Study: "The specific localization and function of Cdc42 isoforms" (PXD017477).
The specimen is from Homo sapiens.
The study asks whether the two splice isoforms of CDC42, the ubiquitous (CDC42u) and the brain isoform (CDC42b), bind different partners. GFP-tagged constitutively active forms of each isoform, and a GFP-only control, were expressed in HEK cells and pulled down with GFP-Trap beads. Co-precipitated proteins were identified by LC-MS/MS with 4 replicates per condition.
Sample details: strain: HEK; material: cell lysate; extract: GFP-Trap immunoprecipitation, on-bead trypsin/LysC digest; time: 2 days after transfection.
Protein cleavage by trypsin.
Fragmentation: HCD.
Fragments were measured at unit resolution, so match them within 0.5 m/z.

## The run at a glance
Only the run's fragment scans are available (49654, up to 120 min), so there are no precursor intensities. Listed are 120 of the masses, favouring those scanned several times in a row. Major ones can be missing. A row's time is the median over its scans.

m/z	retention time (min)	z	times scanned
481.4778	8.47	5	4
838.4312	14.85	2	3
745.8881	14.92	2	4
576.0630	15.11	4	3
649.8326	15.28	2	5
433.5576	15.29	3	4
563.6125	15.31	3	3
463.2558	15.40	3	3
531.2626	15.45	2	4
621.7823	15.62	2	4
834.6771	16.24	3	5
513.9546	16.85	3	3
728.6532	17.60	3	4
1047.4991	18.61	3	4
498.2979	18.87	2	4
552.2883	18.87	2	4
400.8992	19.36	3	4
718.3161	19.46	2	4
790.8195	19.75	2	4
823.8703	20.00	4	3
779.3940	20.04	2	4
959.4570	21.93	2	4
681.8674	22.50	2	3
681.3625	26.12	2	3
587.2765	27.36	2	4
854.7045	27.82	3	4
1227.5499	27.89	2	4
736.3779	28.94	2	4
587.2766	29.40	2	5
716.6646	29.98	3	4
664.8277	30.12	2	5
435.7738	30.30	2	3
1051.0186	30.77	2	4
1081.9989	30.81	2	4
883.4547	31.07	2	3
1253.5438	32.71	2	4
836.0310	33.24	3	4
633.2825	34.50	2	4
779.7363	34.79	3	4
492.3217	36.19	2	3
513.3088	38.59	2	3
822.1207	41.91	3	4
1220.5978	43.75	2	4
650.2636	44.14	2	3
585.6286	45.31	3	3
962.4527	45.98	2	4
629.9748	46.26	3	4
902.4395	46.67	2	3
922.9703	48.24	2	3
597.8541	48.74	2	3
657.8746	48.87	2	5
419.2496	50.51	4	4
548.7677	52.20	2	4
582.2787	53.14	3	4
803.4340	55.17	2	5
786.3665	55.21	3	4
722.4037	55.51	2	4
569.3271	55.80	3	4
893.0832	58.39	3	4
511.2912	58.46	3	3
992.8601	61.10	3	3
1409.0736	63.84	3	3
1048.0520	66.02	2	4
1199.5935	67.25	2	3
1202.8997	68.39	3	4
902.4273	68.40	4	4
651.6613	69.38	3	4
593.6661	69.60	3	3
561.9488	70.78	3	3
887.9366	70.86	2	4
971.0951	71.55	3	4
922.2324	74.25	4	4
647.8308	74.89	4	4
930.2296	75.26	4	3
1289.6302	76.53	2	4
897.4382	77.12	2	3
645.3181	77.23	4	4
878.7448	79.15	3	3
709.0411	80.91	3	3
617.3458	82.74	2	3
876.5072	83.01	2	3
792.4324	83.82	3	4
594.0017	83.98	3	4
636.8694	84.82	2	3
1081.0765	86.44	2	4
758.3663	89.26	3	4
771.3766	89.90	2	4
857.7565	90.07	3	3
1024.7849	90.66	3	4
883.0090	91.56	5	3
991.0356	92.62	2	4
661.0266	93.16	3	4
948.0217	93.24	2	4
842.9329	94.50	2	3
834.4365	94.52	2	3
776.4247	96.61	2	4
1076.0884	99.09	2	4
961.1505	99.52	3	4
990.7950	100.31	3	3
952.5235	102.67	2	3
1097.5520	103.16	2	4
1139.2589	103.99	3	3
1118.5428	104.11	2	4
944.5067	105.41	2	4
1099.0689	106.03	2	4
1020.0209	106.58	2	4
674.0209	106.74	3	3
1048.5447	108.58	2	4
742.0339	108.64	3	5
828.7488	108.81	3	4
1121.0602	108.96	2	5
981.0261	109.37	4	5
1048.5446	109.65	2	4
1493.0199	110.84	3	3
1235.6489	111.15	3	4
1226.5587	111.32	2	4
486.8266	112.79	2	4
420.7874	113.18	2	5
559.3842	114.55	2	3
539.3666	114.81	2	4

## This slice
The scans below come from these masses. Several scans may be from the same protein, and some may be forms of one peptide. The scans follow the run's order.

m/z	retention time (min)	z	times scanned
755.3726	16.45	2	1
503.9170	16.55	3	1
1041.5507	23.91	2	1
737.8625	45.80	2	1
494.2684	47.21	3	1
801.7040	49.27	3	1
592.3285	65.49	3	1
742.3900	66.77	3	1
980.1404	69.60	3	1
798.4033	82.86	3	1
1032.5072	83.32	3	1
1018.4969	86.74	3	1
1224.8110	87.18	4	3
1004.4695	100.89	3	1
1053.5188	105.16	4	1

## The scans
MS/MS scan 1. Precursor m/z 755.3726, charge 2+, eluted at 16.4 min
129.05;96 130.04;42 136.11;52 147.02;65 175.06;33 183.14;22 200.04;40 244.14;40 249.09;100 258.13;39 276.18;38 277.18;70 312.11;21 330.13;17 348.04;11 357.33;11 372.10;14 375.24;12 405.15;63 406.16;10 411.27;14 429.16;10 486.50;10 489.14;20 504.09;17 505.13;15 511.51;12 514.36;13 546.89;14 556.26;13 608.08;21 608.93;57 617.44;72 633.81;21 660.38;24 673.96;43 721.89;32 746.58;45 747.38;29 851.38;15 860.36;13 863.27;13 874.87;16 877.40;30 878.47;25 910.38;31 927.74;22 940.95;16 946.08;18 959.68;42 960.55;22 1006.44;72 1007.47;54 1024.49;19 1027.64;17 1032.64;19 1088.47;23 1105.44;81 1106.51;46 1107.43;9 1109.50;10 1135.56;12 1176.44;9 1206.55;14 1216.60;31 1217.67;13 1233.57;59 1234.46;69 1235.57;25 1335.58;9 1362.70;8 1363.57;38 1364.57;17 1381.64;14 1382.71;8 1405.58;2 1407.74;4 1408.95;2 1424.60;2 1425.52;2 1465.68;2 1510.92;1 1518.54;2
Proposed peptide: YLQVECDRQVEK
P(correct): 90%
From: Conserved oligomeric Golgi complex subunit 4 (COG4, Q9H9E3)
Peak labels:
y1-H2O	129.05
y1	147.02
a2	249.09
y2	276.18
b2	277.18
y3	375.24
b3	405.15
b3 isotope	406.16
b4 or y8++	504.09
y10++	617.44
y11++	673.96
parent-H2O++	746.58
b7	851.38
y7-NH3	860.36
y7	877.40
y8	1006.44
y9-NH3	1088.47
y9	1105.44
y9 isotope	1106.51
b9	1135.56
a10	1206.55
b10-H2O or y10-NH3	1216.60
y10	1233.57
b10	1234.46
b10 isotope	1235.57
a11	1335.58
b11	1363.57
b11 isotope	1364.57

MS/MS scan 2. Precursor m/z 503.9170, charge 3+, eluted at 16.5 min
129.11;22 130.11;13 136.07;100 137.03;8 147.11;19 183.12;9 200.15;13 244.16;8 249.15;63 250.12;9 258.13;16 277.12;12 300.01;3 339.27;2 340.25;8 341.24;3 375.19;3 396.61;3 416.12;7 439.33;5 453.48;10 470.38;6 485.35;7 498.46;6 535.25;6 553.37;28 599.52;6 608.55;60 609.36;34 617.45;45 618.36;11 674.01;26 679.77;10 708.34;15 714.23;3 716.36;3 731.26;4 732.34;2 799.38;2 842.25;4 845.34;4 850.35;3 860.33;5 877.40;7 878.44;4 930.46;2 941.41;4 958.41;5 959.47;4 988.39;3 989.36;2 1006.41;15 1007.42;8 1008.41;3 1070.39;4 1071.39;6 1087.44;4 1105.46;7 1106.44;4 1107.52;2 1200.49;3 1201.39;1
Same neutral mass as scan 1, at another charge and at about the same time. The peaks in common include that scan's b2, y1, y3, y7, y8, y9, y10++ and y11++.
Proposed peptide: YLQVECDRQVEK
P(correct): 90%
From: Conserved oligomeric Golgi complex subunit 4 (COG4, Q9H9E3)
Peak labels:
y1-H2O	129.11
immonium Y	136.07
y1	147.11
a2	249.15
y2-H2O	258.13
b2	277.12
y3	375.19
y7++	439.33
y9++	553.37
y10-H2O++ or b10-H2O++	608.55
y10++	617.45
y11++	674.01
a6	708.34
y7-NH3	860.33
y7	877.40
y7 isotope	878.44
y8-H2O	988.39
y8-H2O isotope	989.36
y8	1006.41
y9	1105.46
y9 isotope	1106.44

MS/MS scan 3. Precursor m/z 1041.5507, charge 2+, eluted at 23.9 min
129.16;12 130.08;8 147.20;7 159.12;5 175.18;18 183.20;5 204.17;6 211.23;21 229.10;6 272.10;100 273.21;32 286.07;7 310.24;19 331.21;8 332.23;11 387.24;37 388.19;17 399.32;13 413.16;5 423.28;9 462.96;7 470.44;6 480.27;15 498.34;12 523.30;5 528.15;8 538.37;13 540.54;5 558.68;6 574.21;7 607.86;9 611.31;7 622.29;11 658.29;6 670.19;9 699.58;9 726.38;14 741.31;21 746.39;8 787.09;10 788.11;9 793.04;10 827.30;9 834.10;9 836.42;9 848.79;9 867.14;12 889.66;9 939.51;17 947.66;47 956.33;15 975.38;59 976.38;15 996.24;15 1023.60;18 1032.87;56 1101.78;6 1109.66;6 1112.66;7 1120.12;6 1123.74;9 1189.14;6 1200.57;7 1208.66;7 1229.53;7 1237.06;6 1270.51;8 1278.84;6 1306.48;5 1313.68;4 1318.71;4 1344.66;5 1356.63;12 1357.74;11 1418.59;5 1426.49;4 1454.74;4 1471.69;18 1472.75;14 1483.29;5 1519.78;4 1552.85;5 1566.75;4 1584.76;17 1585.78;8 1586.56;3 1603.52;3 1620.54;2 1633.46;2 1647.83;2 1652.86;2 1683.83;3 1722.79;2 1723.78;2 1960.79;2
Proposed peptide: TSPLVLDSNTVTQGHTAGRK
P(correct): 99%
From: Transmembrane protein 131 (TMEM131, Q92545)
Peak labels:
y1-H2O	129.16
y1	147.20
b3	286.07
b4	399.32
y4-H2O	413.16
b5-H2O	480.27
b5	498.34
b6	611.31
y7 or b7	726.38
y15++	793.04
y8-H2O	836.42
y18++	947.66
parent-H2O++	1032.87
b11-H2O	1109.66
a12	1200.57
y13 or b13	1356.63
y14-NH3	1454.74
y14	1471.69
y14 isotope	1472.75
y15-H2O	1566.75
y15	1584.76
y15 isotope	1585.78
y16	1683.83
b17	1722.79
b17 isotope	1723.78

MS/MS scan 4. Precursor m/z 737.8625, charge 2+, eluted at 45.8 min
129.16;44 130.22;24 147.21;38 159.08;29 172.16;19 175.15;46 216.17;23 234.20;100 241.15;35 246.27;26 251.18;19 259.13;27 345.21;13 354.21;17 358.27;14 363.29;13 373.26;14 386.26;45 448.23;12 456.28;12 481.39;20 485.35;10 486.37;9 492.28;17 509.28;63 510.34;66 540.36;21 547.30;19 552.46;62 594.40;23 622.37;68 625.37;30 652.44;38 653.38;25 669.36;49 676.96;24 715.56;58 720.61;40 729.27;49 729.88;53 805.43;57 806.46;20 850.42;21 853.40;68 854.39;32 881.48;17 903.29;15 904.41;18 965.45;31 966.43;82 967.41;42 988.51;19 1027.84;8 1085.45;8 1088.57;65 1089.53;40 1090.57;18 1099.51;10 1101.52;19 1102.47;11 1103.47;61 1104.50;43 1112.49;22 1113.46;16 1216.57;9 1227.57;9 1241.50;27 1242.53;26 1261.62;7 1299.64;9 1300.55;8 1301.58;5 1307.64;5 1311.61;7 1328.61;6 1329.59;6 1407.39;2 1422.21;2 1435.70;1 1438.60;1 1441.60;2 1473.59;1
Proposed peptide: NGSLHIIDDFESK
P(correct): 99%
From: WAS/WASL-interacting protein family member 3 (WIPF3, A6NGB9)
Peak labels:
y1-H2O	129.16
y1	147.21
b2	172.16
y2-H2O	216.17
y2	234.20
b3-H2O	241.15
b3	259.13
y3-H2O	345.21
b4-H2O	354.21
y3	363.29
b5-NH3 or y4-H2O	492.28
b5	509.28
y4	510.34
y9++	552.46
a6	594.40
b6	622.37
y5	625.37
y11++	652.44
parent-H2O++	729.27
b8	850.42
y7	853.40
y7 isotope	854.39
b9	965.45
y8	966.43
y8 isotope	967.41
y9-H2O	1085.45
y9	1103.47
y9 isotope	1104.50
b10	1112.49
b10 isotope	1113.46
y10	1216.57
b11	1241.50
b11 isotope	1242.53
b12-NH3	1311.61
b12	1328.61
b12 isotope	1329.59

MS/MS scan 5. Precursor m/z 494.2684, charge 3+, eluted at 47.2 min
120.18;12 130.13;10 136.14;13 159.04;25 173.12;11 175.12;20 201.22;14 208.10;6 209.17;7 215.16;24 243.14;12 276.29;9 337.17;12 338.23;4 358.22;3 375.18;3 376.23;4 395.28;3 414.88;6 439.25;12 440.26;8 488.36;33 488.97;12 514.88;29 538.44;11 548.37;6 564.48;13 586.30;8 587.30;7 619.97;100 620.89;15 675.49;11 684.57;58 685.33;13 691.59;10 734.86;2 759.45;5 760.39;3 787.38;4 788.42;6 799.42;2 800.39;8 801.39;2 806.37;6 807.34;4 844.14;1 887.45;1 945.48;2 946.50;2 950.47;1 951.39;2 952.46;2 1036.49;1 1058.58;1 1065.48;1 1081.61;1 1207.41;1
Proposed peptide: LEYLRDQFQIR
P(correct): 99%
From: General transcription and DNA repair factor IIH helicase subunit XPD (ERCC2, P18074)
Peak labels:
immonium F	120.18
immonium Y	136.14
y1	175.12
a2	215.16
b2	243.14
parent-H2O+++	488.36
y8++	538.44
y9++	619.97
b5	675.49
y10++	684.57
y5	691.59
y6-H2O	788.42
y6	806.37
y7-NH3	945.48

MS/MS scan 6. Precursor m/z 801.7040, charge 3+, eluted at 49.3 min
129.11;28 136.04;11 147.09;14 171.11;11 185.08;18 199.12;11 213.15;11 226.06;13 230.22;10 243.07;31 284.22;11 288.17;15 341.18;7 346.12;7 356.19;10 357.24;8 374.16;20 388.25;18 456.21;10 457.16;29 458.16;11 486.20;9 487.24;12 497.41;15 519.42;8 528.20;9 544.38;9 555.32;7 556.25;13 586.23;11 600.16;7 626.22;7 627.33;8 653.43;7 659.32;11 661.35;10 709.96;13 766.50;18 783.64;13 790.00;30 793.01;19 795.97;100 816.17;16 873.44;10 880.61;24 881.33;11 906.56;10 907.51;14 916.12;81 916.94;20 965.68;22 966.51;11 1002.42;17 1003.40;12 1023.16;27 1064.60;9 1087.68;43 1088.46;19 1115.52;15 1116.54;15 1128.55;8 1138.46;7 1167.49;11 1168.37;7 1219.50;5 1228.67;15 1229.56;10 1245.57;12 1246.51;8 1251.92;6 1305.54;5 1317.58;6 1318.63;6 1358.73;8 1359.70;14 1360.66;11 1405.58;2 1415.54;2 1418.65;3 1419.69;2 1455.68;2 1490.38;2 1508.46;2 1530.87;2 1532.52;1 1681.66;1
Proposed peptide: QTEDVAEVLNHCASSNWSERK
P(correct): 90%
From: CLIP-associating protein 1 (CLASP1, Q7Z460)
Peak labels:
y1-H2O	129.11
y1	147.09
b2-NH3	213.15
b2	230.22
b3-H2O	341.18
b4-H2O	456.21
b4-NH3	457.16
b4-NH3 isotope	458.16
y8++	497.41
y4	519.42
y14+++	544.38
b5-H2O	555.32
b5-NH3	556.25
b6-H2O	626.22
b6-NH3	627.33
b12-H2O++	661.35
y12++	709.96
y13++	766.50
b15++	793.01
parent-H2O+++	795.97
y14++	816.17
y15++	880.61
y7	906.56
y16++	916.12
y17++	965.68
y18++	1023.16
y9	1064.60
y19++	1087.68
y20++	1138.46
y10	1167.49
y10 isotope	1168.37
b11-NH3	1219.50
y12	1418.65
y12 isotope	1419.69

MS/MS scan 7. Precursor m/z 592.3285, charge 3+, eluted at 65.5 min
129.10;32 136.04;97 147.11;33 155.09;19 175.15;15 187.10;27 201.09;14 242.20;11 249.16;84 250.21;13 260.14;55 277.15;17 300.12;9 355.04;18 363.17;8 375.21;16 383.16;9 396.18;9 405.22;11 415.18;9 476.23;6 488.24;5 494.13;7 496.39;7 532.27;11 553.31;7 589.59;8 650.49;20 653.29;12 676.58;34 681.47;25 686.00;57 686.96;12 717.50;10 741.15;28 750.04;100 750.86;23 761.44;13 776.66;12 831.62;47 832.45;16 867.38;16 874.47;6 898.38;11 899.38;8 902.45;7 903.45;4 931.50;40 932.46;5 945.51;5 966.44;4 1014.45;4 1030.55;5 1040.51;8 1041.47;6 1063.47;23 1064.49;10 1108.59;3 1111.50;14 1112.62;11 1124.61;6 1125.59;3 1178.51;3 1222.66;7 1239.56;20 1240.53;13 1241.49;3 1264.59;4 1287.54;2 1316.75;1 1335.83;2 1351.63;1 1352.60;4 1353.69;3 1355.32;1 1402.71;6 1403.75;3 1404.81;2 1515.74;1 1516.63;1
Proposed peptide: LYQAIQRADDILDLK
P(correct): 99%
From: Conserved oligomeric Golgi complex subunit 4 (COG4, Q9H9E3)
Peak labels:
y1-H2O	129.10
immonium Y	136.04
y1	147.11
y2-H2O	242.20
a2	249.16
y2	260.14
b2	277.15
y3	375.21
y10+++	396.18
b3	405.22
b4	476.23
y4	488.24
y11++	650.49
y12++	686.00
b6	717.50
y13-H2O++	741.15
y13++	750.04
y14++	831.62
y8	902.45
y8 isotope	903.45
b11	1287.54
b13	1515.74
b13 isotope	1516.63

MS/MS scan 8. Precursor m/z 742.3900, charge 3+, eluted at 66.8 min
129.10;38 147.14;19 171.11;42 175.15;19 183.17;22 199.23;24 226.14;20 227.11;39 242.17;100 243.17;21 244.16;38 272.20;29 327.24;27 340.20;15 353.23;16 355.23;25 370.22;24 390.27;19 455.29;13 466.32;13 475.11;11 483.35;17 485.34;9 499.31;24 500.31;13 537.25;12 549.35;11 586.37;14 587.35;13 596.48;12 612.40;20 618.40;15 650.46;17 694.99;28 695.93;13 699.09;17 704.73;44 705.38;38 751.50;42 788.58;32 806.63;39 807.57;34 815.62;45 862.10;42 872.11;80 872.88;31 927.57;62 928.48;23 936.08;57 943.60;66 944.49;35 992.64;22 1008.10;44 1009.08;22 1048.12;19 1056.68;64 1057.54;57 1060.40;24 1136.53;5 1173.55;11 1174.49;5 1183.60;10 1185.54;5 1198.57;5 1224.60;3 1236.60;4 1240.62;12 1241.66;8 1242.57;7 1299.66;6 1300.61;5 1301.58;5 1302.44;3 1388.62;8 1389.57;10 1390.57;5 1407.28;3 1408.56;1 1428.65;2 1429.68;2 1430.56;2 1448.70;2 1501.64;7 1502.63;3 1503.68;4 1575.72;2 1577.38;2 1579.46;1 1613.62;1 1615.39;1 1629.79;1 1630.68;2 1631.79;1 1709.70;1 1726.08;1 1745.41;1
Proposed peptide: IGALQLQLSQLHEQCSSLEK
P(correct): 90%
From: RUN and FYVE domain-containing protein 1 (RUFY1, Q96T51)
Peak labels:
y1-H2O	129.10
y1	147.14
b2	171.11
b3	242.17
a4	327.24
b4	355.23
a5	455.29
b5-NH3	466.32
b5	483.35
b6	596.48
y12++	694.99
y19+++	704.73
y13++	751.50
y14++	815.62
y15++	872.11
y16++	936.08
y17++	992.64
y19++	1056.68
y9	1060.40
y10	1173.55
y10 isotope	1174.49
y12	1388.62
y13	1501.64
y13 isotope	1502.63
y14	1629.79

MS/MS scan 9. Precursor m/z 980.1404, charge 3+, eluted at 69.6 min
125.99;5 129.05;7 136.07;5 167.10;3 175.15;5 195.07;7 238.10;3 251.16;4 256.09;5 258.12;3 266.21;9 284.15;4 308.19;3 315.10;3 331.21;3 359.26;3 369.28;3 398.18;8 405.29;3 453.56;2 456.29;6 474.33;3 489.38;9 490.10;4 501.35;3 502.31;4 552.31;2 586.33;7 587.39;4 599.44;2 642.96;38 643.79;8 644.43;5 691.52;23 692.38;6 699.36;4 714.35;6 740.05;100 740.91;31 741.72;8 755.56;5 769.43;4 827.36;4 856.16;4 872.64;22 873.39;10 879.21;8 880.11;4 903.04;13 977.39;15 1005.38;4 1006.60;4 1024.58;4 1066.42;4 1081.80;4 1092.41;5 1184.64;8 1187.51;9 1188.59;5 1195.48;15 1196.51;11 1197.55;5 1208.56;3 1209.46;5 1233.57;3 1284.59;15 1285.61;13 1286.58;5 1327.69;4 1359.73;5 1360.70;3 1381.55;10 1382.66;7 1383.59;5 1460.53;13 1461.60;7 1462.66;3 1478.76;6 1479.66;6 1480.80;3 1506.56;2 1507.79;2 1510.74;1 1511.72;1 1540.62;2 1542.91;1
Proposed peptide: AEPASPAQDAQEPPAPPPPLPPYASCSPR
P(correct): 90%
From: WAS/WASL-interacting protein family member 3 (WIPF3, A6NGB9)
Peak labels:
immonium Y	136.07
y1	175.15
y3	359.26
b5	456.29
y9++	489.38
y12++	642.96
y13++	691.52
y14++	740.05
y17++	872.64
y9	977.39
b11	1066.42
y23-H2O++	1184.64
y11	1187.51
y11 isotope	1188.59
b12	1195.48
b12 isotope	1196.51
y12	1284.59
y13	1381.55
b15	1460.53
b15 isotope	1461.60
y14	1478.76
y14 isotope	1479.66
b16-NH3	1540.62

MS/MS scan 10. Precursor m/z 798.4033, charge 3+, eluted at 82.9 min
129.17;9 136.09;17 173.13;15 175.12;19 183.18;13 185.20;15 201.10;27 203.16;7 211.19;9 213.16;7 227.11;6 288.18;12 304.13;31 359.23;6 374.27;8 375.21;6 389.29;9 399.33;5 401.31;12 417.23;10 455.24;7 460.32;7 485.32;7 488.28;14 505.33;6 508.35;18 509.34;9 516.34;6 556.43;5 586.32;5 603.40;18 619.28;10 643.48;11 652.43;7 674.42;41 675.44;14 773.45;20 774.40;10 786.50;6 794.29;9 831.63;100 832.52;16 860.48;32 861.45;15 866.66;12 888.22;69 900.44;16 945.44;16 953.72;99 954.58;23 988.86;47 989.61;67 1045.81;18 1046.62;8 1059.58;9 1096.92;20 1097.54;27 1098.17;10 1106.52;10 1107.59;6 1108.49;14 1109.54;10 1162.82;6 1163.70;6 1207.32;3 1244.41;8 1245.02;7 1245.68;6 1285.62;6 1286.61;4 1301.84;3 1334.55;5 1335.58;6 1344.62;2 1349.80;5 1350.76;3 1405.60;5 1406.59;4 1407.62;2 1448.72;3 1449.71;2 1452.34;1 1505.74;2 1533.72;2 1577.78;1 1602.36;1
Proposed peptide: AECLAMLGRYPEAQSVASDILR
P(correct): 90%
From: DnaJ homolog subfamily C member 7 (DNAJC7, Q99615)
Peak labels:
immonium Y	136.09
a2	173.13
y1	175.12
b2-H2O	183.18
b2	201.10
y2	288.18
b3	304.13
y3	401.31
b4	417.23
a5	460.32
b5	488.28
y4	516.34
y5	603.40
b6	619.28
y12++	643.48
y6	674.42
y6 isotope	675.44
y7	773.45
y7 isotope	774.40
y15++	831.63
y8	860.48
y8 isotope	861.45
y16++	888.22
b9	945.44
y17++	953.72
y18++	988.86
y19++	1045.81
y10	1059.58
y20++	1097.54
b10	1108.49
b10 isotope	1109.54
y12	1285.62
y12 isotope	1286.61
b12	1334.55
b13	1405.60
b13 isotope	1406.59
y13	1448.72
y13 isotope	1449.71
b14	1533.72

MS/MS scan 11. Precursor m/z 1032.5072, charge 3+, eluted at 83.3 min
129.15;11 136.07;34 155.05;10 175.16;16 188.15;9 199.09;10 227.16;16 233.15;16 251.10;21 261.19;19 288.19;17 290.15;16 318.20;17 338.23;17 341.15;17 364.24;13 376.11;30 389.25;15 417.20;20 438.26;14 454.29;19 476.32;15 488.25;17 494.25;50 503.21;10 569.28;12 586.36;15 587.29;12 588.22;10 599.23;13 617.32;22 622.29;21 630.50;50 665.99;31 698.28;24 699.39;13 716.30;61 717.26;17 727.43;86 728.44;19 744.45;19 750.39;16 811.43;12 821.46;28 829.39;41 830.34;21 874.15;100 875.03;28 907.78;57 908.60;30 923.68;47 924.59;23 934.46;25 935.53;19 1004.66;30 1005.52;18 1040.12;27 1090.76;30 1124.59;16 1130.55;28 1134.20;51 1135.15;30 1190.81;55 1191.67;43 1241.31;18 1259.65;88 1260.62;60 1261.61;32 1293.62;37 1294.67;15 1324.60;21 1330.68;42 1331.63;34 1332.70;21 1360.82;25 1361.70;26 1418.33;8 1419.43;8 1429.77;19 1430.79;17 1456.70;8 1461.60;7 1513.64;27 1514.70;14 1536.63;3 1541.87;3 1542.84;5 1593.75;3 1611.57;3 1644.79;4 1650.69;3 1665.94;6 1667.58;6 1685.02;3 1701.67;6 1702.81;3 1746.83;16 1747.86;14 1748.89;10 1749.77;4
Proposed peptide: MEDPGSVLSTACGTPGYVAPEVLAQKPYSK
P(correct): 90%
From: Calcium/calmodulin-dependent protein kinase type 1 (CAMK1, Q14012)
Peak labels:
y1-H2O	129.15
immonium Y	136.07
y3++	199.09
a2	233.15
b2	261.19
b3	376.11
y4-H2O	476.32
y4	494.25
b6-H2O	599.23
b6	617.32
y5	622.29
y11++	630.50
y12++	665.99
b7-H2O	698.28
b7-H2O isotope	699.39
b7	716.30
b7 isotope	717.26
y21+++	727.43
y6	750.39
b8-H2O	811.43
y7	821.46
b8	829.39
b8 isotope	830.34
y16++	874.15
y27+++	907.78
y8	934.46
y8 isotope	935.53
y19++	1004.66
y20++	1040.12
y21++	1090.76
y22++	1134.20
y23++	1190.81
y11	1259.65
y11 isotope	1260.62
y12	1330.68
y12 isotope	1331.63
y27++	1360.82
y28++	1418.33
y13	1429.77
y13 isotope	1430.79
y16	1746.83
y16 isotope	1747.86

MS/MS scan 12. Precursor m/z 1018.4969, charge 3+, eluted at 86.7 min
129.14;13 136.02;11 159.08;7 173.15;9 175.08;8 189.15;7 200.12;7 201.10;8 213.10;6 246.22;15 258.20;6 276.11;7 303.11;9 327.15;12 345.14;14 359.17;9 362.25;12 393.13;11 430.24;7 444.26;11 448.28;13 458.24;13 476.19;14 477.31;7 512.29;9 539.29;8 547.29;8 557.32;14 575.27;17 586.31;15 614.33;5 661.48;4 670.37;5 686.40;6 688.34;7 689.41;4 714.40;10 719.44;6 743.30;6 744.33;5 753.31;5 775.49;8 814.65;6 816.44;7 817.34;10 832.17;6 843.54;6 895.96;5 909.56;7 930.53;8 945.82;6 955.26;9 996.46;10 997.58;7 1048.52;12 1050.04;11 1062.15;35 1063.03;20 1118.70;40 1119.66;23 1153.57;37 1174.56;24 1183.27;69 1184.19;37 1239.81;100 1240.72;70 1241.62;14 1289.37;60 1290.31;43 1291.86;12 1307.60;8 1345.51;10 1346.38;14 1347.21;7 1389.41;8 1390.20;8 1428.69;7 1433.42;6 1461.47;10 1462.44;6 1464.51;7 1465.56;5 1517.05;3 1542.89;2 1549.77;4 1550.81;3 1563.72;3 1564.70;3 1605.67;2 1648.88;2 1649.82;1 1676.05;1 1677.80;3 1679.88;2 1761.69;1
Proposed peptide: MGSSLVIEISEEEVNKMESQLQNDSKK isolated at M+1
P(correct): 85%
From: Structural maintenance of chromosomes protein 4 (SMC4, Q9NTJ3)
Peak labels:
y1-H2O	129.14
b2	189.15
b3	276.11
b4-H2O or y3-NH3	345.14
y3	362.25
a5	448.28
b5-H2O	458.24
b5	476.19
a6	547.29
b6-H2O	557.32
b6	575.27
b7-H2O	670.37
b7	688.34
b7 isotope	689.41
y6	719.44
b14-H2O++	743.30
y13++	775.49
b8	817.34
b9	930.53
y18++	1062.15
y19++	1118.70
y20++	1183.27
y21++	1239.81
y22++	1289.37
y11	1307.60
y23++	1345.51
b24++	1346.38
y24++	1389.41
y26++	1461.47
y13	1549.77
y13 isotope	1550.81
y14	1648.88
y14 isotope	1649.82

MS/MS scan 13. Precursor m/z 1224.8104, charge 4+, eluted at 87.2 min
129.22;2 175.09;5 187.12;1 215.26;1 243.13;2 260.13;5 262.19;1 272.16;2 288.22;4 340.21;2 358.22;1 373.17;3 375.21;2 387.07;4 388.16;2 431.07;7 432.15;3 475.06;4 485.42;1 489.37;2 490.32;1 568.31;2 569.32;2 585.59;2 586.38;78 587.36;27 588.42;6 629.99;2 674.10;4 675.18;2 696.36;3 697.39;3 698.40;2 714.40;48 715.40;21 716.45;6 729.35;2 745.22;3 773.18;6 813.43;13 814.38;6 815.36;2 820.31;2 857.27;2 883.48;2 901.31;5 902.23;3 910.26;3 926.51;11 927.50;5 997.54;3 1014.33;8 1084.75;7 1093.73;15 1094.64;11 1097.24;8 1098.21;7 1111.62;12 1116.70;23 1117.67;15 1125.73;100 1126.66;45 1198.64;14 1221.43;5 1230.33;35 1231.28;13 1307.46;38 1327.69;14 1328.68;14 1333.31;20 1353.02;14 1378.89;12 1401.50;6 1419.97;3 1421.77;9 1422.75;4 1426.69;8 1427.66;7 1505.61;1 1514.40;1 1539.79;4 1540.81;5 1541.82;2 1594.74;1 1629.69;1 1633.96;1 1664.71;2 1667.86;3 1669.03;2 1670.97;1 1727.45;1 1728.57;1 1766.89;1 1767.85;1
Proposed peptide: no confident match

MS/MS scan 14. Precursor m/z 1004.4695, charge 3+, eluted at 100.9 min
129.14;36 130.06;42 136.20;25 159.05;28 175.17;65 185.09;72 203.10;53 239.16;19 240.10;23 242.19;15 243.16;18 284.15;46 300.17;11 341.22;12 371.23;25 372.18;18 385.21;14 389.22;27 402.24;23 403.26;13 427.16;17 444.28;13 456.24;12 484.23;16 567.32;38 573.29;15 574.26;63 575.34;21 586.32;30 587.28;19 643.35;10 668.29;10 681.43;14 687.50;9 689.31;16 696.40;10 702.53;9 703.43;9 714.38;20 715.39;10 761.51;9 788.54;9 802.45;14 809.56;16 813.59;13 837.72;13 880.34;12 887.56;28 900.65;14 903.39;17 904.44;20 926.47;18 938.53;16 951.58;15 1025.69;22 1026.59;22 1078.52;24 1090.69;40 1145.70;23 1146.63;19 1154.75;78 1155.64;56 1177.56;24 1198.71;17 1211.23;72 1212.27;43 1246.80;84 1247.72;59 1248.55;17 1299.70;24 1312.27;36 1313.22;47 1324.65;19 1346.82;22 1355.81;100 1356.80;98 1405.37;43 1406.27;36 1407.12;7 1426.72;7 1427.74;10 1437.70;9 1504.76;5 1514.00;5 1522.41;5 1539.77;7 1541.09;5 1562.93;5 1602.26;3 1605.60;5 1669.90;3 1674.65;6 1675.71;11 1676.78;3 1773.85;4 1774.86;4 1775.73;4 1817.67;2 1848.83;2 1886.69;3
Proposed peptide: TTVS[-18.0106]M[+15.9949]ALEEYLVCHGIPCYTLDGDNIR
P(correct): 20%
Could also be: TTVSM[+15.9949]ALE[-18.0106]EYLVCHGIPCYTLDGDNIR (15%)
From: Bifunctional 3'-phosphoadenosine 5'-phosphosulfate synthase 1 (PAPSS1, O43252), if the peptide is right
Peak labels under the best match:
immonium Y	136.20
y1	175.17
b2-H2O	185.09
b2	203.10
b3-H2O	284.15
b4	371.23
y3-NH3	385.21
y3	402.24
y5	574.26
y5 isotope	575.34
y6	689.31
b7	702.53
b14++	788.54
y7	802.45
y8	903.39
y24+++	904.44
y19++	1090.69
y23-H2O++	1312.27
y24-H2O++	1346.82
y24++	1355.81
y25++	1405.37

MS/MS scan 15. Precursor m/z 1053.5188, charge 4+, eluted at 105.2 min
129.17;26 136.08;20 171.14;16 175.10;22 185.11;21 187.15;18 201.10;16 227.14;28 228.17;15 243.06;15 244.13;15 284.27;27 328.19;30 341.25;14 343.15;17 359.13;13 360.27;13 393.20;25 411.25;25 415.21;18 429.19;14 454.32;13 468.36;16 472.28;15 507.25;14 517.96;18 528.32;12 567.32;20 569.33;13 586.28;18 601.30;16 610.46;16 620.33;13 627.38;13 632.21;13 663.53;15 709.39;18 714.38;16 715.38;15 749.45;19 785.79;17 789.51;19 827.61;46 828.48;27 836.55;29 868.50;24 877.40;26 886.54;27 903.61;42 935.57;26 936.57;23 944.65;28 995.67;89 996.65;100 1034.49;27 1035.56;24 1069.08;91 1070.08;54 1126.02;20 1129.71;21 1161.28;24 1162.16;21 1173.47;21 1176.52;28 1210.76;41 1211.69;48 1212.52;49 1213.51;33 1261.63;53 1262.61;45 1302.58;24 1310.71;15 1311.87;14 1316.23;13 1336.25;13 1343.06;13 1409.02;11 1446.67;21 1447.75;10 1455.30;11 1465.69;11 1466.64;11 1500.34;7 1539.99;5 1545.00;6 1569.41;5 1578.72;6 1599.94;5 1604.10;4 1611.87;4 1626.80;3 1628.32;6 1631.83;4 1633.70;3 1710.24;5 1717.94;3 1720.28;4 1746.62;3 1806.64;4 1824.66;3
Proposed peptide: QHAAVLEEGVLNPETTVVAIFPSPMMYAGPTEVQWHCR isolated at M+3
P(correct): 90%
From: Bifunctional 3'-phosphoadenosine 5'-phosphosulfate synthase 1 (PAPSS1, O43252)
Peak labels:
immonium Y	136.08
y1	175.10
y3	415.21
b9++	468.36
b5	507.25
b10++	517.96
y4	601.30
b6	620.33
b7	749.45
y13++	789.51
y15++	903.61
b9 or b18-H2O++	935.57
b18++	944.65
y17++	995.67
b10	1034.49
y18++	1069.08
y19++	1126.02
y20++	1161.28
y21++	1210.76
y10	1212.52
y10 isotope	1213.51
b12	1261.63
b12 isotope	1262.61
y23++	1310.71
b25++	1316.23
y12	1446.67
y12 isotope	1447.75
y28-H2O++	1578.72
b31++	1626.80
y29-H2O++	1628.32

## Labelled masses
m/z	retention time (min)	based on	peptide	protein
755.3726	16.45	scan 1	YLQVECDRQVEK	COG4
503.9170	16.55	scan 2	YLQVECDRQVEK	COG4
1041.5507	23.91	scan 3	TSPLVLDSNTVTQGHTAGRK	TMEM131
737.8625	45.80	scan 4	NGSLHIIDDFESK	WIPF3
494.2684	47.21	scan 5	LEYLRDQFQIR	ERCC2
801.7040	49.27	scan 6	QTEDVAEVLNHCASSNWSERK	CLASP1
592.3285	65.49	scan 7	LYQAIQRADDILDLK	COG4
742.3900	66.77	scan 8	IGALQLQLSQLHEQCSSLEK	RUFY1
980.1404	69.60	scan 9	AEPASPAQDAQEPPAPPPPLPPYASCSPR	WIPF3
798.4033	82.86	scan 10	AECLAMLGRYPEAQSVASDILR	DNAJC7
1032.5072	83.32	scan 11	MEDPGSVLSTACGTPGYVAPEVLAQKPYSK	CAMK1
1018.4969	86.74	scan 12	MGSSLVIEISEEEVNKMESQLQNDSKK isolated at M+1	SMC4
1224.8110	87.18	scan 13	unknown	-
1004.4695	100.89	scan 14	TTVS[-18.0106]M[+15.9949]ALEEYLVCHGIPCYTLDGDNIR (only a guess)	PAPSS1, if the peptide is right
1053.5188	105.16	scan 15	QHAAVLEEGVLNPETTVVAIFPSPMMYAGPTEVQWHCR isolated at M+3	PAPSS1

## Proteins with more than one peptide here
- Scans 1, 2 and 7: 2 peptides of Conserved oligomeric Golgi complex subunit 4 (COG4, Q9H9E3). These scans cover residues 122-136 and 305-316 of its 785 residues.
- Scans 4 and 9: 2 peptides of WAS/WASL-interacting protein family member 3 (WIPF3, A6NGB9). These scans cover residues 277-305 and 410-422 of its 483 residues.